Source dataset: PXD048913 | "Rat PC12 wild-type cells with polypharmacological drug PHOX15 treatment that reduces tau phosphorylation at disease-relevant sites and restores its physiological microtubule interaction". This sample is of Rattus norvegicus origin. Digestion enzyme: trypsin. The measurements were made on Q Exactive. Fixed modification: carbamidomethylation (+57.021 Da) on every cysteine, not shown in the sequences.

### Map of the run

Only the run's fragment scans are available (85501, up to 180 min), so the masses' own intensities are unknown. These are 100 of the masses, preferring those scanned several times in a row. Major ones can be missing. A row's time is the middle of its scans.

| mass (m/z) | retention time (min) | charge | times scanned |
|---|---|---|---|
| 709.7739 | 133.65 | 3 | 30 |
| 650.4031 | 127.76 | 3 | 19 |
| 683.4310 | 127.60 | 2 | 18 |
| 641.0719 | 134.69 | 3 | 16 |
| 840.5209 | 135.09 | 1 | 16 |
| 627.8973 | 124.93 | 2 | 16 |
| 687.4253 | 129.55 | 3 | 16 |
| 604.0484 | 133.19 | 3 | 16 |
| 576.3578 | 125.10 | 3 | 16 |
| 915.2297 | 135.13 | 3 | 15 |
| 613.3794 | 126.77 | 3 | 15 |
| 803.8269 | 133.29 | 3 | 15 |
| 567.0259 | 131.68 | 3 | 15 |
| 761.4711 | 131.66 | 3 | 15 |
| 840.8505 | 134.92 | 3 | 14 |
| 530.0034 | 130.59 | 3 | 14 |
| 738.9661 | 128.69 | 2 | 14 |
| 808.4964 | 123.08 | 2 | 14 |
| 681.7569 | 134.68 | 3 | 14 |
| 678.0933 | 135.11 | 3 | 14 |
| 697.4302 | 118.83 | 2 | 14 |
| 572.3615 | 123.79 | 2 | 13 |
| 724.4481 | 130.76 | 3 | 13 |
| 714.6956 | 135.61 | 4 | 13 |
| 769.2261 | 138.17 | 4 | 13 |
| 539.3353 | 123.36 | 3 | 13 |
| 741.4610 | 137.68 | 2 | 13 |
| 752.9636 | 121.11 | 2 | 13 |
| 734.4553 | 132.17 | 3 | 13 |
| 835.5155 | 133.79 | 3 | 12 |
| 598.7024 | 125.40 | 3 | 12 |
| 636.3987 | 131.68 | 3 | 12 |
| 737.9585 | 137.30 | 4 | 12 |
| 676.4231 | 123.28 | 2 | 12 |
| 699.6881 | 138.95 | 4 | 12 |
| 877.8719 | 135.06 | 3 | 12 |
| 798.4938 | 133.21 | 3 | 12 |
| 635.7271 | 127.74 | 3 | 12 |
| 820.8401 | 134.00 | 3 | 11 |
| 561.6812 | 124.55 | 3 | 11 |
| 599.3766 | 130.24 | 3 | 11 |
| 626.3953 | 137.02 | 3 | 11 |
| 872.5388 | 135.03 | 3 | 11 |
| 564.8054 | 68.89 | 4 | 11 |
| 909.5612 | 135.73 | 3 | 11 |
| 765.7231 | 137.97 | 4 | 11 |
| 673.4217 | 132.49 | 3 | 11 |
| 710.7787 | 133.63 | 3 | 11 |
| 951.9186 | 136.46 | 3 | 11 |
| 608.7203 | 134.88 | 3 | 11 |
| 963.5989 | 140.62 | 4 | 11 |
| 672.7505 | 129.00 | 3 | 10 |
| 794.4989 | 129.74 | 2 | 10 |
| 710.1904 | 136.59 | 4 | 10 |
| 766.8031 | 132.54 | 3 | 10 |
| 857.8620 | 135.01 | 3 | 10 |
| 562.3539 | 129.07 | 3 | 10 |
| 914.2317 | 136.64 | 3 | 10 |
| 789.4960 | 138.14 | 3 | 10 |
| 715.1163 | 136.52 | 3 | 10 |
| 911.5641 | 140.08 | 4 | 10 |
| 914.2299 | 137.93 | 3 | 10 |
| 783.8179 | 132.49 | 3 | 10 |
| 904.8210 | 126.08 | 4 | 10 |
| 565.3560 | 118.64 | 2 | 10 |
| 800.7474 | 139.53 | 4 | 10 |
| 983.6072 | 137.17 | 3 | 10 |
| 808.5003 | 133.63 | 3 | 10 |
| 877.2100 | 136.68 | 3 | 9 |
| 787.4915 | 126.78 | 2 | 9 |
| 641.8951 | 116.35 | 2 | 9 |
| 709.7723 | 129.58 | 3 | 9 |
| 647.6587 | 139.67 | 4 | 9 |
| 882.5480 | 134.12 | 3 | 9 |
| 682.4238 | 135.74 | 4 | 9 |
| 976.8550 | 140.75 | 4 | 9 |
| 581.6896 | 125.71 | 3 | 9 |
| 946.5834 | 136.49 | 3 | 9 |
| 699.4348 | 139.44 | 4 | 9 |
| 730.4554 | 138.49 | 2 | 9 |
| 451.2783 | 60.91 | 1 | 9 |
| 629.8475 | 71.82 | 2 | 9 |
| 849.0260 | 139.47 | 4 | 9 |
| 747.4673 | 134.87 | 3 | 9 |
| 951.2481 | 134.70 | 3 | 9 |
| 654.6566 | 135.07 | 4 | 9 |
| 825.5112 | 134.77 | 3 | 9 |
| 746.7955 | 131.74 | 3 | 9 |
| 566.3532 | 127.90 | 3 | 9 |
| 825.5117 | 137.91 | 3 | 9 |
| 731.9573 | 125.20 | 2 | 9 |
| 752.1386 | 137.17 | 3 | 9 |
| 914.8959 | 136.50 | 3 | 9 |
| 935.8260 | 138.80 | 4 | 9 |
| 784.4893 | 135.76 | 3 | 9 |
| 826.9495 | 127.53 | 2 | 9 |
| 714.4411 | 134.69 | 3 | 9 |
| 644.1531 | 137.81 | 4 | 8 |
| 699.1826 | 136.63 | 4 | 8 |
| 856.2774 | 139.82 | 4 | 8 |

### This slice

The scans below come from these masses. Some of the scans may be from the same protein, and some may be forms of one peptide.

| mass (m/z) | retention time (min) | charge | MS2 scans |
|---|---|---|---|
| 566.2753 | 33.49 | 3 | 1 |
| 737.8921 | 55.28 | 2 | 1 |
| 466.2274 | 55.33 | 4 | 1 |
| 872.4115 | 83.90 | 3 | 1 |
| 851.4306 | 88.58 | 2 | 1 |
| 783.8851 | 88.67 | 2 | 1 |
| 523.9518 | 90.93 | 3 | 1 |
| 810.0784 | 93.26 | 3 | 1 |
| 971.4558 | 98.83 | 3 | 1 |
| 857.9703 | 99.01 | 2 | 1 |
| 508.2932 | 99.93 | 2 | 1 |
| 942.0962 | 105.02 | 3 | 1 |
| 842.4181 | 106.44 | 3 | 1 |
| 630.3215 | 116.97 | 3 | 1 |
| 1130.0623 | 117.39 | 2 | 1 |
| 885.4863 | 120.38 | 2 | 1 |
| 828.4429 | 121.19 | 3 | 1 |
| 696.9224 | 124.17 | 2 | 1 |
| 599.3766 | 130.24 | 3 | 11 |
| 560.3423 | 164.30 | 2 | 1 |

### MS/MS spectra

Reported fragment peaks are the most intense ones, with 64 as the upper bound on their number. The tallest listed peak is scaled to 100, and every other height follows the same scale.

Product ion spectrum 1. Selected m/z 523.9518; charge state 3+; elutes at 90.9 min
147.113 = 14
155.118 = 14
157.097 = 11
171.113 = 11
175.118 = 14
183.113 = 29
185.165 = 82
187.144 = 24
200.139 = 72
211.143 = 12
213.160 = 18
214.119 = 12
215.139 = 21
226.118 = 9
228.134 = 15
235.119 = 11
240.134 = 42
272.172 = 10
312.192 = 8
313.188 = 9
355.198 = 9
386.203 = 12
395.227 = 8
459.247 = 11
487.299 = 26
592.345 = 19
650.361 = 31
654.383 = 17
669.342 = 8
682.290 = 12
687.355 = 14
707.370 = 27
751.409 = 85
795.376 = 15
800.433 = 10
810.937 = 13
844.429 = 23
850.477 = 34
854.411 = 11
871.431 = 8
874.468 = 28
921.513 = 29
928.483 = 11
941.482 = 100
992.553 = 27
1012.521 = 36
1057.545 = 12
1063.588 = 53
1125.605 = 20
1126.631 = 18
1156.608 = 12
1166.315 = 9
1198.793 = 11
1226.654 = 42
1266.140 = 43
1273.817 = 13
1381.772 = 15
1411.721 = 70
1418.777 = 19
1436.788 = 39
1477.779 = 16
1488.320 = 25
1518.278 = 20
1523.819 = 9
Leading candidate: LTAQVEQLEVFHR (confidence 0.90)
From: Nuclear mitotic apparatus protein 1 (Numa1, F1LW91)
Labelled peaks:
- 1012.52: b9
- 187.14: a2
- 215.14: b2
- 175.12: y1
- 687.36: y5
- 1156.61: y9
- 1057.55: y8
- 928.48: y7
- 459.25: y3
- 800.43: y6
- 669.34: y5-H2O
Another precursor seems to contribute: NLADKAPSMVAAAVTYSKPR/4 at m/z 523.28, with b2 228.13, y2 272.17, y4 487.30, y5 650.36, y6 751.41, y7 850.48, y8 921.51, y9 992.55, y10 1063.59, y14 1477.78

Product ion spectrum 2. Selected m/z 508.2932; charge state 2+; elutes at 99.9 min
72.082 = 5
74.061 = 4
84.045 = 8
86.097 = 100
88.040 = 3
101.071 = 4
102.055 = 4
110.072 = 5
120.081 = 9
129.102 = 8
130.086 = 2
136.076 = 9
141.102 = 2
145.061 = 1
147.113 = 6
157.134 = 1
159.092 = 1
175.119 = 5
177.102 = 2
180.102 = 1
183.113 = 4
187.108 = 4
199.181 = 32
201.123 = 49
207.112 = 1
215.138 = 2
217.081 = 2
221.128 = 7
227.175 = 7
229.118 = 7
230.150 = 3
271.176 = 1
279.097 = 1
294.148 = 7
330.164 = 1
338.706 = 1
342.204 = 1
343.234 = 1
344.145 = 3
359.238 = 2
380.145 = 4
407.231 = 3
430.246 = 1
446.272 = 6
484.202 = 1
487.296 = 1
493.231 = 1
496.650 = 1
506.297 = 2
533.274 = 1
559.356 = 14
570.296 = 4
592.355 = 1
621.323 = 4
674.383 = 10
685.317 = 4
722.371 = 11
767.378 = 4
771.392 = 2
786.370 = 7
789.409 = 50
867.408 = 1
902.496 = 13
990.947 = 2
Leading candidate: LLDDLSALR (confidence 0.99)
From: Nuclear mitotic apparatus protein 1 (Numa1, F1LW91)
Labelled peaks:
- 86.10: imm(L/I)
- 789.41: y7
- 201.12: internal-LS
- 199.18: a2
- 559.36: y5
- 902.50: y8
- 674.38: y6
- 227.18: b2
- 229.12: internal-LD
- 446.27: y4
- 175.12: y1
- 183.11: internal-LS-H2O
- 88.04: imm(D)
- 344.15: internal-LDD
- 359.24: y3
- 771.39: y7-H2O
- 271.18: y2-NH3
- 342.20: b3

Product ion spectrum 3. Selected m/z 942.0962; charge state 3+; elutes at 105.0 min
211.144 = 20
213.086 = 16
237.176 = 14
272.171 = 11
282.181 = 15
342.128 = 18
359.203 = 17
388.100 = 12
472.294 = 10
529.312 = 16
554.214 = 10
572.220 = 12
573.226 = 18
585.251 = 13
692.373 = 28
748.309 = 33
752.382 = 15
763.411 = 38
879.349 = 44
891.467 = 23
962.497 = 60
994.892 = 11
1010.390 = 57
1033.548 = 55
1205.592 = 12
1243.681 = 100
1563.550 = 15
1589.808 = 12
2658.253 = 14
Leading candidate: SSLCHYMMPDEETPLAAQAYGLSPR (confidence 0.99)
From: Peroxisomal biogenesis factor 3 (Pex3, Q9JJK4)
Labelled peaks:
- 1243.68: y12
- 962.50: y9
- 1010.39: b8
- 1033.55: y10
- 879.35: b7
- 763.41: y7
- 748.31: b6
- 692.37: y6
- 891.47: y8
- 211.14: internal-PL
- 342.13: internal-PDE
- 359.20: y3
- 213.09: internal-PD
- 529.31: y5
- 282.18: internal-PLA
- 585.25: b5
- 572.22: internal-PDEET
- 272.17: y2
- 472.29: y4

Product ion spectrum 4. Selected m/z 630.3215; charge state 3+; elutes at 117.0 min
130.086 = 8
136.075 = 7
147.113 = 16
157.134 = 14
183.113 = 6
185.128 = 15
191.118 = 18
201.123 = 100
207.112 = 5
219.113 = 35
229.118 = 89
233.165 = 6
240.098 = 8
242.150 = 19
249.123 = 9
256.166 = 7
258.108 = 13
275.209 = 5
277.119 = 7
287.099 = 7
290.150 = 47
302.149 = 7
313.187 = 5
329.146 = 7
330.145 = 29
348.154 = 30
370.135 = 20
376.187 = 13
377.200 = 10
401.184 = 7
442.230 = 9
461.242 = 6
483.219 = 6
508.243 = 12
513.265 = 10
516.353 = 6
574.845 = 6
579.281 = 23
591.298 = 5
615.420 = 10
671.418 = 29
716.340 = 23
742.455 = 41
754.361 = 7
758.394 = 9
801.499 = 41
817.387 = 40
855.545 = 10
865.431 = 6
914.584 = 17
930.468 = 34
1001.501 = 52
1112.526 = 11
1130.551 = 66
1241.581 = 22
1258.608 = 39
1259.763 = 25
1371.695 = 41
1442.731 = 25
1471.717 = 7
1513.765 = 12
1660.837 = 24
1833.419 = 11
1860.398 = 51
Leading candidate: VEFAALQEALTHAMTEK (confidence 0.99)
From: Nuclear mitotic apparatus protein 1 (Numa1, F1LW91)
Labelled peaks:
- 201.12: a2
- 229.12: b2
- 1130.55: y10
- 1001.50: y9
- 290.15: internal-FAA
- 1371.70: y12
- 817.39: y7
- 1258.61: y11
- 219.11: internal-FA
- 930.47: y8
- 348.15: internal-EFA
- 330.15: internal-EFA-H2O
- 1442.73: y13
- 1660.84: y15
- 716.34: y6
- 579.28: y5
- 1241.58: y11-NH3
- 242.15: internal-LQ
- 191.12: internal-FA-CO
- 147.11: y1
- 185.13: internal-AL
- 157.13: internal-AL-CO
- 376.19: b3
- 258.11: internal-QE
- 1513.77: y14
- 508.24: y4
- 377.20: y3
- 249.12: internal-EF-CO
- 442.23: internal-ALQE
- 130.09: y1-NH3
- 240.10: internal-QE-H2O
- 256.17: internal-AAL
- 277.12: internal-EF
- 329.15: internal-QEA
- 313.19: internal-ALQ

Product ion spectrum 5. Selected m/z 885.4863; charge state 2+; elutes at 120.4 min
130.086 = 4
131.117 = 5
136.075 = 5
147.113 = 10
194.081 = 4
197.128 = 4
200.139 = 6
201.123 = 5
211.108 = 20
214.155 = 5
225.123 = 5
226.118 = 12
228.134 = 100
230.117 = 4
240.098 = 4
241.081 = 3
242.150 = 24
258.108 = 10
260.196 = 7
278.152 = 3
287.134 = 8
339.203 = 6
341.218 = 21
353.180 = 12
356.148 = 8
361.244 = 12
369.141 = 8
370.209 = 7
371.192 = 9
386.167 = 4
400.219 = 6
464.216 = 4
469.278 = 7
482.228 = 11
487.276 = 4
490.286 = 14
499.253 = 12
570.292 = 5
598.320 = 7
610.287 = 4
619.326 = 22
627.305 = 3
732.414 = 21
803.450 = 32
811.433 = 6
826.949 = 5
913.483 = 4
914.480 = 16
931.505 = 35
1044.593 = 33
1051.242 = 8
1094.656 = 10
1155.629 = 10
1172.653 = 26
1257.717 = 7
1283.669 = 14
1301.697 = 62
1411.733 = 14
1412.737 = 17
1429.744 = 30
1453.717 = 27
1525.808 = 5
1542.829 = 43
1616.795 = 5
Leading candidate: VQLQEQLQALEETLK (confidence 0.99)
From: Nuclear mitotic apparatus protein 1 (Numa1, F1LW91)
Labelled peaks:
- 228.13: b2
- 1301.70: y11
- 1542.83: y13
- 931.51: y8
- 1044.59: y9
- 803.45: y7
- 1429.74: y12
- 1172.65: y10
- 242.15: internal-QL
- 619.33: y5
- 341.22: b3
- 732.41: y6
- 211.11: b2-NH3
- 1412.74: y12-NH3
- 914.48: y8-NH3
- 490.29: y4
- 1411.73: y12-H2O
- 1283.67: y11-H2O
- 499.25: internal-QLQE
- 361.24: y3
- 353.18: internal-LQE-H2O
- 258.11: internal-QE
- 1155.63: y10-NH3
- 147.11: y1
- 371.19: internal-LQE
- 469.28: b4
- 260.20: y2
- 598.32: b5
- 370.21: internal-QLQ
- 200.14: a2
- 1525.81: y13-NH3
- 826.95: y14-H2O 2+
- 214.16: internal-QL-CO
- 130.09: y1-NH3
- 240.10: internal-QE-H2O
- 386.17: internal-QEQ

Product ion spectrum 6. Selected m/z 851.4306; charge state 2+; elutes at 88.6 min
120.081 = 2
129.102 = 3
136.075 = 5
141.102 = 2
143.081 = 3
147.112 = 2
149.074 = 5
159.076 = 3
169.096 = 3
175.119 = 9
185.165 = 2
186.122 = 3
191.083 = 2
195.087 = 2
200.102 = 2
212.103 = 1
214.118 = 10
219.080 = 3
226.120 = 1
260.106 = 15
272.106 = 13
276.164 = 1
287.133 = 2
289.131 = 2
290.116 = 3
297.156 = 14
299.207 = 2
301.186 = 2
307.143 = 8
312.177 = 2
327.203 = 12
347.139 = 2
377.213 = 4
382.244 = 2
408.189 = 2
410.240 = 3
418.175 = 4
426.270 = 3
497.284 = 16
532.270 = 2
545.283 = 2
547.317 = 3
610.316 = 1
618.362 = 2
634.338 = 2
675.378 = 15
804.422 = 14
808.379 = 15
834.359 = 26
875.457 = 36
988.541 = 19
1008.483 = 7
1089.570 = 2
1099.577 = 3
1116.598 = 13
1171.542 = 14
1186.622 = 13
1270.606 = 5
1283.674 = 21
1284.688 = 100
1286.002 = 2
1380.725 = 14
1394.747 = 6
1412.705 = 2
Leading candidate: ASMQPAQIAEGAGITTR (confidence 0.99)
From: Nuclear mitotic apparatus protein 1 (Numa1, F1LW91)
Labelled peaks:
- 1284.69: y13
- 875.46: y9
- 988.54: y10
- 675.38: y7
- 260.11: internal-MQ
- 297.16: internal-QPA
- 804.42: y8
- 1116.60: y11
- 272.11: b3-H2O
- 175.12: y1
- 1394.75: y14-H2O
- 418.18: b4
- 377.21: y3
- 1099.58: y11-NH3
- 410.24: internal-PAQI
- 547.32: y5
- 159.08: b2
- 169.10: internal-PA
- 290.12: b3
- 219.08: internal-SM
- 347.14: internal-SMQ
- 191.08: internal-SM-CO
- 141.10: internal-PA-CO
- 618.36: y6
- 200.10: internal-AQ
- 634.34: y13-NH3 2+
- 610.32: internal-PAQIAE
- 226.12: internal-QP
- 276.16: y2

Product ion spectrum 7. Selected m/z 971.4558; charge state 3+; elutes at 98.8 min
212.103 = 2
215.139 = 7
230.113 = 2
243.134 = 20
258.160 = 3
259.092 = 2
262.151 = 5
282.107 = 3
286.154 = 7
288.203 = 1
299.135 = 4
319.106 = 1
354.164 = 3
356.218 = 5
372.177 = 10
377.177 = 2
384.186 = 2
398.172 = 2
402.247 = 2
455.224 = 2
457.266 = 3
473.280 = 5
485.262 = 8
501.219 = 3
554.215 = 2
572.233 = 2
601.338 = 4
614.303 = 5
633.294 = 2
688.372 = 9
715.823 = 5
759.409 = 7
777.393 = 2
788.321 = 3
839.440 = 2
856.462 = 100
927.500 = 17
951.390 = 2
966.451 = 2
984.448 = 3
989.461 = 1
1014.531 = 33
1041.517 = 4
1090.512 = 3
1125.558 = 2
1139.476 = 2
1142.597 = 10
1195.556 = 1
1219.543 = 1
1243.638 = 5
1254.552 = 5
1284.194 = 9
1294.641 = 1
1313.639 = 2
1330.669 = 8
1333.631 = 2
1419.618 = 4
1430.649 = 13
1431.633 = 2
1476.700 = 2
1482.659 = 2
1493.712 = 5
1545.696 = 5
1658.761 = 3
Leading candidate: LELEEPDSANSSFYSTQSAPASQANLR (confidence 0.99)
From: Nuclear mitotic apparatus protein 1 (Numa1, F1LW91)
Labelled peaks:
- 856.46: y8
- 1014.53: y10
- 243.13: b2
- 927.50: y9
- 372.18: internal-ELE
- 1142.60: y11
- 688.37: y6
- 1330.67: y13
- 485.26: b4
- 215.14: a2
- 759.41: y7
- 356.22: b3
- 473.28: y4
- 614.30: b5
- 1254.55: b12-H2O
- 1243.64: y12
- 601.34: y5
- 1419.62: b13
- 457.27: a4
- 984.45: b9
- 354.16: internal-ELE-H2O
- 501.22: internal-ELEE
- 839.44: y8-NH3
- 230.11: internal-TQ
- 572.23: internal-PDSANS
- 455.22: internal-PASQA
- 259.09: internal-EE
- 402.25: y3
- 212.10: internal-TQ-H2O
- 398.17: internal-SFY
- 1125.56: y11-NH3
- 384.19: internal-QSAP
- 1476.70: y14-NH3
- 1313.64: y13-NH3
- 288.20: y2

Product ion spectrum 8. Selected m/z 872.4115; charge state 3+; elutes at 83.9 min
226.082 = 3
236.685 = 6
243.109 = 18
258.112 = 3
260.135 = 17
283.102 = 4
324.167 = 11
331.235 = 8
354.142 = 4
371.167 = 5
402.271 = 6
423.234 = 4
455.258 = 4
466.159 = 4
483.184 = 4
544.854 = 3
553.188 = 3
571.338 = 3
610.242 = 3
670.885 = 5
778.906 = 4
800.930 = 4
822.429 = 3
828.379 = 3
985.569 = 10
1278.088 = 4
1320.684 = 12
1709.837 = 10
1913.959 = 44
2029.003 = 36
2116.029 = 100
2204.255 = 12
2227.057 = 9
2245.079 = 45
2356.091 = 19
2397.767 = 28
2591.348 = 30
Leading candidate: AGNQESDWEEEQARPLGSTQAALK (confidence 0.90)
From: Nuclear mitotic apparatus protein 1 (Numa1, F1LW91)
Labelled peaks:
- 2116.03: y19
- 2245.08: y20
- 1913.96: y17
- 2029.00: y18
- 2356.09: y21-NH3
- 243.11: b3
- 985.57: y10
- 2227.06: y20-H2O
- 331.24: y3
- 402.27: y4
- 670.89: y13 2+
- 371.17: b4
- 354.14: b4-NH3
- 483.18: b5-NH3
- 571.34: y11 2+
- 226.08: b3-NH3

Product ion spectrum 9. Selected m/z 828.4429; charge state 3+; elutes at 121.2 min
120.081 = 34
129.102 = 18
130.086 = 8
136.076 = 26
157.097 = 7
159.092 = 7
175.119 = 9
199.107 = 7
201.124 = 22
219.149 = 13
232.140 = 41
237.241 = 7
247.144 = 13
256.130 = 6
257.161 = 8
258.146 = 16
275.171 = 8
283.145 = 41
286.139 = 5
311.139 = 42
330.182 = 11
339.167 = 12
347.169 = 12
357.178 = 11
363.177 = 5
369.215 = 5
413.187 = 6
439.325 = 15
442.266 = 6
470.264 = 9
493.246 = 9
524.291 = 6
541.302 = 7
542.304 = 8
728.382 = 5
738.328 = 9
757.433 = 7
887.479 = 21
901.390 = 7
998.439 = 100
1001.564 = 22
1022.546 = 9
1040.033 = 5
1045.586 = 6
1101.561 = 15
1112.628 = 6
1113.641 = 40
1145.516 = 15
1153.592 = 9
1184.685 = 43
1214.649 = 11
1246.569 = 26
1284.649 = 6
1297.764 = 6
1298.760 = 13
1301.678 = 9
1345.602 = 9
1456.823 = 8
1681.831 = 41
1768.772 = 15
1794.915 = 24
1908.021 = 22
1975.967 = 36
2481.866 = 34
Leading candidate: (+43.01)-YRPQTLADLISHQDILSTIQK (confidence 0.40)
From: Replication factor C subunit 5 (Rfc5, B5DF29), if the peptide is right
Labelled peaks:
- 1681.83: b14
- 136.08: imm(Y)
- 1794.92: b15
- 1908.02: b16
- 129.10: y1-H2O
- 258.15: y2-NH3
- 1101.56: b9
- 1214.65: b10
- 1301.68: b11
- 275.17: y2
- 257.16: y2-H2O
- 130.09: y1-NH3
- 1045.59: y9
- 1284.65: b11-NH3
- 1040.03: b18-NH3 2+
- 363.18: b2
- 286.14: b4-NH3 2+

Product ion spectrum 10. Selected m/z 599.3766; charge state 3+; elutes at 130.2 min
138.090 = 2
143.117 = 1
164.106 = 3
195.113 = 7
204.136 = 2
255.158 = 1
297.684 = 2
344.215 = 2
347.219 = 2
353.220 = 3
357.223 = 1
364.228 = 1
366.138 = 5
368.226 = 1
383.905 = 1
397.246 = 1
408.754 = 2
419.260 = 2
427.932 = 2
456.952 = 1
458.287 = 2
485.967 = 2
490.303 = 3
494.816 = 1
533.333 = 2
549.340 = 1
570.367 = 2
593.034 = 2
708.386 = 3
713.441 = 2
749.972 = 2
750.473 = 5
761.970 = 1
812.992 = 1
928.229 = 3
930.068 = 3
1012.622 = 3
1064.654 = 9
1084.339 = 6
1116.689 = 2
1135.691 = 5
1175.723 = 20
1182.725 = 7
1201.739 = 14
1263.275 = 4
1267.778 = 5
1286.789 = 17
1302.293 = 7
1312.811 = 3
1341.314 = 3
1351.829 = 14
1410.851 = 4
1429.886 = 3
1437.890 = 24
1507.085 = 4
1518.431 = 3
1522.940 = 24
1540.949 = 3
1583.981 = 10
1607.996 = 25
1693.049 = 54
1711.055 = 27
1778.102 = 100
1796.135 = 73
Leading candidate: unassigned

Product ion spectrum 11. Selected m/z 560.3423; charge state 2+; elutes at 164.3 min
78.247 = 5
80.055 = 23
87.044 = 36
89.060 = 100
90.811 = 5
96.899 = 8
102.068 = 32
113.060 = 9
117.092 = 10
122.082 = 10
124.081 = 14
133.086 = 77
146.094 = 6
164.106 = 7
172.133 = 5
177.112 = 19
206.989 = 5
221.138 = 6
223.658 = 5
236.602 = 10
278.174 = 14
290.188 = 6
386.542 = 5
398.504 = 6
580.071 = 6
Leading candidate: not identified

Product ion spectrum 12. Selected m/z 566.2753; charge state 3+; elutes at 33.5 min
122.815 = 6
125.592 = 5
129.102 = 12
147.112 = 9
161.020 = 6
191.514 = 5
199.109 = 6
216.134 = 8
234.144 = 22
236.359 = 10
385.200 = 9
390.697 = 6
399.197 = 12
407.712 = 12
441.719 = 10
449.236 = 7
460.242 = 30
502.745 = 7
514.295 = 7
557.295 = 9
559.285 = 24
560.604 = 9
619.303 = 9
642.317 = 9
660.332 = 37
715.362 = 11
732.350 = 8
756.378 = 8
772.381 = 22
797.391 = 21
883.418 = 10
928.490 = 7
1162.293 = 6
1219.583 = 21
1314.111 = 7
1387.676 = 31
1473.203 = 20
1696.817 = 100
Leading candidate: RVSSETHQGPGTPESK (confidence 0.90)
From: Nuclear mitotic apparatus protein 1 (Numa1, F1LW91)
Labelled peaks:
- 1696.82: precursor
- 660.33: b6
- 460.24: y4
- 559.29: b5
- 772.38: y8
- 234.14: y2
- 1219.58: b12-H2O
- 797.39: b7
- 399.20: b7 2+
- 129.10: y1-H2O
- 715.36: y7
- 441.72: y9-H2O 2+
- 883.42: y9-NH3
- 147.11: y1
- 619.30: b12 2+
- 560.60: precursor-NH3 3+
- 642.32: b6-H2O
- 216.13: y2-H2O
- 732.35: b14 2+
- 199.11: internal-TP

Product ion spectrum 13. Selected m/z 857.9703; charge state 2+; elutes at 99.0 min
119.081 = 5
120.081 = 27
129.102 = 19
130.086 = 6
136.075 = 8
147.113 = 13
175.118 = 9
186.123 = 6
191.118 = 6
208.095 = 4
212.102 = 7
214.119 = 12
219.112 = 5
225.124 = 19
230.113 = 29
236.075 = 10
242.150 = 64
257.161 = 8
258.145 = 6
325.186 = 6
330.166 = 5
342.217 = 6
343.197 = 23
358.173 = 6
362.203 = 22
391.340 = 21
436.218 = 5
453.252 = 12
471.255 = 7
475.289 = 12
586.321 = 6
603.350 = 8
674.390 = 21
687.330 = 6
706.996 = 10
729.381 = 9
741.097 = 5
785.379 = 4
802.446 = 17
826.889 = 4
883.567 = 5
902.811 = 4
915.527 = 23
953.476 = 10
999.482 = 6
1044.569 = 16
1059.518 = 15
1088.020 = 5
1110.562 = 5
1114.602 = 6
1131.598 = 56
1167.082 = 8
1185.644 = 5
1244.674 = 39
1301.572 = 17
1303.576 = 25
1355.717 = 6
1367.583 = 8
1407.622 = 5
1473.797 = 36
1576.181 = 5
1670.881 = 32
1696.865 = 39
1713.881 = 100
Leading candidate: LQTQLSELQAQLSQK (confidence 0.99)
From: Nuclear mitotic apparatus protein 1 (Numa1, F1LW91)
Labelled peaks:
- 242.15: b2
- 1131.60: y10
- 1244.67: y11
- 1473.80: y13
- 230.11: internal-QT
- 343.20: b3
- 915.53: y8
- 362.20: y3
- 674.39: y6
- 225.12: b2-NH3
- 129.10: y1-H2O
- 802.45: y7
- 1044.57: y9
- 147.11: y1
- 475.29: y4
- 453.25: b4-H2O
- 257.16: y2-H2O
- 603.35: y5
- 212.10: internal-QT-H2O
- 471.26: b4
- 325.19: b3-H2O
- 586.32: y5-NH3
- 1355.72: y12-NH3
- 130.09: y1-NH3
- 358.17: internal-QTQ
- 258.15: y2-NH3
- 330.17: internal-LSE

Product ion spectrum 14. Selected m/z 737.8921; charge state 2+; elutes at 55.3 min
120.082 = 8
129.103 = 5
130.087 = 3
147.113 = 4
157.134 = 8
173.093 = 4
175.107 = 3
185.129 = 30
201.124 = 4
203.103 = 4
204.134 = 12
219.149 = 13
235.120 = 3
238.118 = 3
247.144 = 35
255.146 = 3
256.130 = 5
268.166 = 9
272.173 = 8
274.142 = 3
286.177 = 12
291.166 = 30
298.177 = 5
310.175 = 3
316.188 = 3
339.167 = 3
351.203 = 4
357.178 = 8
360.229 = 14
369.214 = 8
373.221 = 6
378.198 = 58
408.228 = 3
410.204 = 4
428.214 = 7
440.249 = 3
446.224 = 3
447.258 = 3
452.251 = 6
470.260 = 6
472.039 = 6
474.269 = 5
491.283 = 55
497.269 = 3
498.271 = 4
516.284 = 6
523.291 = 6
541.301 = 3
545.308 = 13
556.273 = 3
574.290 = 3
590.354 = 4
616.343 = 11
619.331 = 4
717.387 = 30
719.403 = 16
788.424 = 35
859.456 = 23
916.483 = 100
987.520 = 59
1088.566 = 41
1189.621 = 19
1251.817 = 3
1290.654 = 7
Leading candidate: IATTTAGAATAATTPR (confidence 0.90)
From: Nuclear mitotic apparatus protein 1 (Numa1, F1LW91)
Labelled peaks:
- 916.48: y10
- 987.52: y11
- 1088.57: y12
- 788.42: y8
- 717.39: y7
- 185.13: b2
- 859.46: b10
- 1189.62: y13
- 545.31: y5
- 286.18: b3
- 616.34: y6
- 268.17: b3-H2O
- 369.21: b4-H2O
- 272.17: y2
- 157.13: a2
- 1290.65: y14
- 373.22: y3
- 470.26: b5-H2O
- 256.13: internal-ATT-H2O
- 474.27: y4
- 203.10: internal-TT
- 173.09: internal-AT
- 255.15: y2-NH3
- 175.11: internal-TT-CO
- 274.14: internal-ATT
- 541.30: b6-H2O

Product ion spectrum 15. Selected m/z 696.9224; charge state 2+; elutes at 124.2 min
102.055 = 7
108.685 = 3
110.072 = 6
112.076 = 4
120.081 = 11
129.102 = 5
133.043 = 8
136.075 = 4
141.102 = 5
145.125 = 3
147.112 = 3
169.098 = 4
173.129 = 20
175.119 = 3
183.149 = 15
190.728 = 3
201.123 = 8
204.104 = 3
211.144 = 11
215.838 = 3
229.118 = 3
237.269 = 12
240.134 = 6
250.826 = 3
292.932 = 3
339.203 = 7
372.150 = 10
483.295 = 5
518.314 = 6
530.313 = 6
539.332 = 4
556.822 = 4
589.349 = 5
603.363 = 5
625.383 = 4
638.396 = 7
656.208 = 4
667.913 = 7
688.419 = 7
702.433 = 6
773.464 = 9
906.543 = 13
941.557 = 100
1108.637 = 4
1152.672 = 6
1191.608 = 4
Leading candidate: AGLPLPAALAFVPR (confidence 0.99)
From: E3 ubiquitin-protein ligase HECTD3 (Hectd3, F1LVZ9)
Labelled peaks:
- 941.56: y9
- 183.15: internal-LP-CO
- 120.08: imm(F)
- 211.14: internal-LP
- 773.46: y7
- 339.20: b4
- 688.42: precursor-NH3 2+
- 702.43: y6
- 240.13: internal-PAA
- 518.31: y4
- 141.10: internal-PA-CO
- 589.35: y5
- 169.10: internal-PA
- 175.12: y1

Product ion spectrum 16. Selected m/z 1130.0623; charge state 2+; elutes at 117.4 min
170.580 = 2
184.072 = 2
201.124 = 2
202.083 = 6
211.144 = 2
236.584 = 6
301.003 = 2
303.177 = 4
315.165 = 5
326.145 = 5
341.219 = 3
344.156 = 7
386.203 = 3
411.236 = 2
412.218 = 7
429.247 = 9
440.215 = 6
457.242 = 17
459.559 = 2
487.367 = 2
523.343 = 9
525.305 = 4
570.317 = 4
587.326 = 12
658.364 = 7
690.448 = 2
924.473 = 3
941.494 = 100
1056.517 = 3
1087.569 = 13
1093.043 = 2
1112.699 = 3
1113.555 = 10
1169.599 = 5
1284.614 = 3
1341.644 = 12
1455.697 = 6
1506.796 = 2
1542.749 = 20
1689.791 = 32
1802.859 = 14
Leading candidate: AASNIIFSNGDLDPWAGGGIQR (confidence 0.99)
From: Dipeptidyl peptidase 2 (Dpp7, Q9EPB1)
Labelled peaks:
- 941.49: y9
- 1689.79: y16
- 1542.75: y15
- 457.24: b5
- 1802.86: y17
- 587.33: y6
- 1341.64: y13
- 429.25: a5
- 658.36: y7
- 344.16: b4
- 202.08: internal-SN
- 440.22: b5-NH3
- 1455.70: y14
- 326.15: b4-H2O
- 315.17: internal-SNI
- 1169.60: y11
- 570.32: b6
- 303.18: y2
- 386.20: internal-ASNI
- 1056.52: y10
- 924.47: y9-NH3
- 1284.61: y12
- 341.22: internal-NII
- 184.07: internal-SN-H2O

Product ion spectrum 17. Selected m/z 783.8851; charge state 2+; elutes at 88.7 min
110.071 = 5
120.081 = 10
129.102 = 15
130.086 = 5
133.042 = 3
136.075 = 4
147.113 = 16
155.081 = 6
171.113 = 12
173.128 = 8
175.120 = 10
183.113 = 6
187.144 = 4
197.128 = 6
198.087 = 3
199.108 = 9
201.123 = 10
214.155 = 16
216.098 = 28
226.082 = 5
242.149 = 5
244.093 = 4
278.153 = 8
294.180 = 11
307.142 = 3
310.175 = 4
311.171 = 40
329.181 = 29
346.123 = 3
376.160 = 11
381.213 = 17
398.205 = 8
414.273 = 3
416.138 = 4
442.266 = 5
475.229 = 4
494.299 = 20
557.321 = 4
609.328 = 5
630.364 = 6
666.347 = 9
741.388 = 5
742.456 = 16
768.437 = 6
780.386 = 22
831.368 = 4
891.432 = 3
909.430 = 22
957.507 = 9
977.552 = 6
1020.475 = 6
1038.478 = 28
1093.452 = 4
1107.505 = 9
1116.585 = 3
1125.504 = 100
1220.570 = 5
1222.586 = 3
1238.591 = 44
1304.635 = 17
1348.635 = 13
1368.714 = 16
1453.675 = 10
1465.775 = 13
Leading candidate: ISQLSEENGDLSFK (confidence 0.99)
From: Nuclear mitotic apparatus protein 1 (Numa1, F1LW91)
Labelled peaks:
- 1125.50: y10
- 1238.59: y11
- 311.17: b3-H2O
- 329.18: b3
- 1038.48: y9
- 216.10: internal-SQ
- 780.39: y7
- 909.43: y8
- 494.30: y4
- 381.21: y3
- 147.11: y1
- 214.16: internal-QL-CO
- 129.10: y1-H2O
- 1348.64: y12-H2O
- 294.18: y2
- 1453.68: y13
- 201.12: b2
- 120.08: imm(F)
- 1107.51: y10-H2O
- 666.35: y6
- 173.13: a2
- 183.11: b2-H2O
- 1020.48: y9-H2O
- 242.15: internal-QL
- 226.08: internal-EN-H2O
- 442.27: b4
- 609.33: y5
- 1220.57: y11-H2O
- 130.09: y1-NH3
- 416.14: internal-ENGD
- 244.09: internal-EN
- 891.43: y8-H2O
- 346.12: internal-SEE
- 414.27: a4
- 198.09: internal-SQ-H2O

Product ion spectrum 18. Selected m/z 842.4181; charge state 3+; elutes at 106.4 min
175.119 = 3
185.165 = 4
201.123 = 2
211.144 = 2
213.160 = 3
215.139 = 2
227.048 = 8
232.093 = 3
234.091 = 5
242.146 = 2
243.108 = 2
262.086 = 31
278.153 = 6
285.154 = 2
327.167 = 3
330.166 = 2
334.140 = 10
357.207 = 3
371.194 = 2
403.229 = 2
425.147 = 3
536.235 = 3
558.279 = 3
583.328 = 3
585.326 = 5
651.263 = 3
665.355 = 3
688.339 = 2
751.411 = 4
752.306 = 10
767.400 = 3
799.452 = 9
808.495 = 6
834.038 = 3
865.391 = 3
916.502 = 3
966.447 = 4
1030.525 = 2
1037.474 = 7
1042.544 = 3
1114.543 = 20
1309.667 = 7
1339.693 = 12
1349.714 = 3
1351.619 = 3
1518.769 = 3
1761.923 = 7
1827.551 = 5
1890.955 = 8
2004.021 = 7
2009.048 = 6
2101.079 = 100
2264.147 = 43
Leading candidate: TCYPLESRPALSLATITDEEMK (confidence 0.90)
From: Nuclear mitotic apparatus protein 1 (Numa1, F1LW91)
Labelled peaks:
- 2101.08: y19
- 2264.15: y20
- 262.09: b2
- 752.31: y6
- 1890.96: y17
- 1761.92: y16
- 2004.02: y18
- 1037.47: y9
- 278.15: y2
- 234.09: a2
- 966.45: y8
- 425.15: b3
- 1042.54: y19-NH3 2+
- 1518.77: y14
- 651.26: y5
- 865.39: y7
- 536.24: y4
- 201.12: internal-LS
- 215.14: internal-TI
- 688.34: b12 2+
- 211.14: internal-PL
- 330.17: internal-LES

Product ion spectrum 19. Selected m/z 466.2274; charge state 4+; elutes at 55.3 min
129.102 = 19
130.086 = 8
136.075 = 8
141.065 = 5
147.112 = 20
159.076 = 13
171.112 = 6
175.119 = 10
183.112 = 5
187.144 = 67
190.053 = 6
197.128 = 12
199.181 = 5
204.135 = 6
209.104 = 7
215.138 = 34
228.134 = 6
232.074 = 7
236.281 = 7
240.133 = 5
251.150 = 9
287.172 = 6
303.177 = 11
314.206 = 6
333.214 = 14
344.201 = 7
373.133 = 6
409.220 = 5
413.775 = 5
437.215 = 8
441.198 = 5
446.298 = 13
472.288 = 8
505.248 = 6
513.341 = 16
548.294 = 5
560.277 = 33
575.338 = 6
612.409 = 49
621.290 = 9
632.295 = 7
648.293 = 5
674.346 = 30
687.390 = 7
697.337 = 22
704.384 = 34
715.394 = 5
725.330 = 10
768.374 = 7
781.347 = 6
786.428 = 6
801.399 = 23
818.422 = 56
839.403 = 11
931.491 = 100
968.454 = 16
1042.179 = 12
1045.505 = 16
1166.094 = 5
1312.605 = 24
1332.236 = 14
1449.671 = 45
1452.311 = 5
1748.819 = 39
Leading candidate: IGELHACIEAAHQEQR (confidence 0.90)
From: Nuclear mitotic apparatus protein 1 (Numa1, F1LW91)
Labelled peaks:
- 1449.67: y12
- 1748.82: y15
- 560.28: y4
- 1312.61: y11
- 697.34: y5
- 968.45: y8
- 839.40: y7
- 303.18: y2
- 175.12: y1
- 725.33: y12 2+
- 621.29: y10 2+
- 437.22: internal-GELH
- 768.37: y6
- 171.11: b2
- 648.29: y11-NH3 2+

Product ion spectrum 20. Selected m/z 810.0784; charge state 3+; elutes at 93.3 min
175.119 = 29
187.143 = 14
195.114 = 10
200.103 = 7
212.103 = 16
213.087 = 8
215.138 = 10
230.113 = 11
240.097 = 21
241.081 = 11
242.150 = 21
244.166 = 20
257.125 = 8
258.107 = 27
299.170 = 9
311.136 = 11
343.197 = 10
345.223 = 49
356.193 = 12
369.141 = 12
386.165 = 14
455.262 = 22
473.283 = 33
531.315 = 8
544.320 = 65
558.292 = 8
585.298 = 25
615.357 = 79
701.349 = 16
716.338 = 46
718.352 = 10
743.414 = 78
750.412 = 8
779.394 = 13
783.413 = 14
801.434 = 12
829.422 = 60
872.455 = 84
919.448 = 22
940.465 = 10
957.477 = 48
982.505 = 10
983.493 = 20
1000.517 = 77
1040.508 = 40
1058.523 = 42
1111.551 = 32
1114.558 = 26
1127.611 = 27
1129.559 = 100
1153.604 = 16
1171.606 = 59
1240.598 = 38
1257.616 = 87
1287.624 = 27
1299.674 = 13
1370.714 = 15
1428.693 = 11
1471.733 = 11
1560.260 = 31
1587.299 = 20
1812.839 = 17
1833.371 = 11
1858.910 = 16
Leading candidate: KEQAQMLQTLQEQEQAAQGLR (confidence 0.99)
From: Nuclear mitotic apparatus protein 1 (Numa1, F1LW91)
Labelled peaks:
- 1129.56: y10
- 1257.62: y11
- 872.46: y8
- 615.36: y6
- 743.41: y7
- 1000.52: y9
- 544.32: y5
- 829.42: b7
- 1171.61: b10
- 345.22: y3
- 957.48: b8
- 716.34: b6
- 1058.52: b9
- 1040.51: b9-H2O
- 1240.60: y11-NH3
- 473.28: y4
- 1111.55: y10-H2O
- 175.12: y1
- 258.11: internal-EQ
- 585.30: b5
- 242.15: internal-LQ
- 240.10: internal-EQ-H2O
- 983.49: y9-NH3
- 212.10: internal-QT-H2O
- 1153.60: b10-H2O
- 1370.71: y12
- 386.17: internal-QEQ
- 187.14: internal-TL-CO
- 1299.67: b11
- 230.11: internal-QT
- 1471.73: y13
- 982.51: y9-H2O
- 940.47: b8-NH3
- 343.20: internal-LQT
- 215.14: internal-TL
- 299.17: internal-QGL
- 257.13: internal-AQG
- 200.10: internal-QA

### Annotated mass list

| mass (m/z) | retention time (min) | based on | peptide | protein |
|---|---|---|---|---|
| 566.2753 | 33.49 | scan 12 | RVSSETHQGPGTPESK | Numa1 |
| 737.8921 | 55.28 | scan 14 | IATTTAGAATAATTPR | Numa1 |
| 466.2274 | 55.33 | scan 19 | IGELHACIEAAHQEQR | Numa1 |
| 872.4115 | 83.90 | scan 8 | AGNQESDWEEEQARPLGSTQAALK | Numa1 |
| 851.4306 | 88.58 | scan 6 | ASMQPAQIAEGAGITTR | Numa1 |
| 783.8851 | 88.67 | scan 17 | ISQLSEENGDLSFK | Numa1 |
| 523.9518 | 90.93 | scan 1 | LTAQVEQLEVFHR | Numa1 |
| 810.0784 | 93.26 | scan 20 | KEQAQMLQTLQEQEQAAQGLR | Numa1 |
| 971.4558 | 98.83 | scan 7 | LELEEPDSANSSFYSTQSAPASQANLR | Numa1 |
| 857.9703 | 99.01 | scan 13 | LQTQLSELQAQLSQK | Numa1 |
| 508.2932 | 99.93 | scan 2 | LLDDLSALR | Numa1 |
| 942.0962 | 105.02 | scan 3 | SSLCHYMMPDEETPLAAQAYGLSPR | Pex3 |
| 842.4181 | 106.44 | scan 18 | TCYPLESRPALSLATITDEEMK | Numa1 |
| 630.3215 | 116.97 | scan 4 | VEFAALQEALTHAMTEK | Numa1 |
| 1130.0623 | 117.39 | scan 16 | AASNIIFSNGDLDPWAGGGIQR | Dpp7 |
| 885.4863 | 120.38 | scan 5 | VQLQEQLQALEETLK | Numa1 |
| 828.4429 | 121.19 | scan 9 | (+43.01)-YRPQTLADLISHQDILSTIQK (only a guess) | Rfc5, if the peptide is right |
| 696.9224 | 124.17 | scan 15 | AGLPLPAALAFVPR | Hectd3 |
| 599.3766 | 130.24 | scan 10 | unassigned | - |
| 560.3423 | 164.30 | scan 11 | unassigned | - |

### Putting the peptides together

- Scans 1, 2, 4, 5, 6, 7, 8, 12, 13, 14, 17, 18, 19 and 20: 14 peptides of Nuclear mitotic apparatus protein 1 (Numa1, F1LW91). These scans cover residues 311-324, 524-544, 646-661, 692-706, 887-895, 932-955, 1030-1046, 1527-1539, 1583-1597, 1817-1843, 1930-1951, 1962-1978, 1983-1998 and 2084-2099 of its 2106 residues.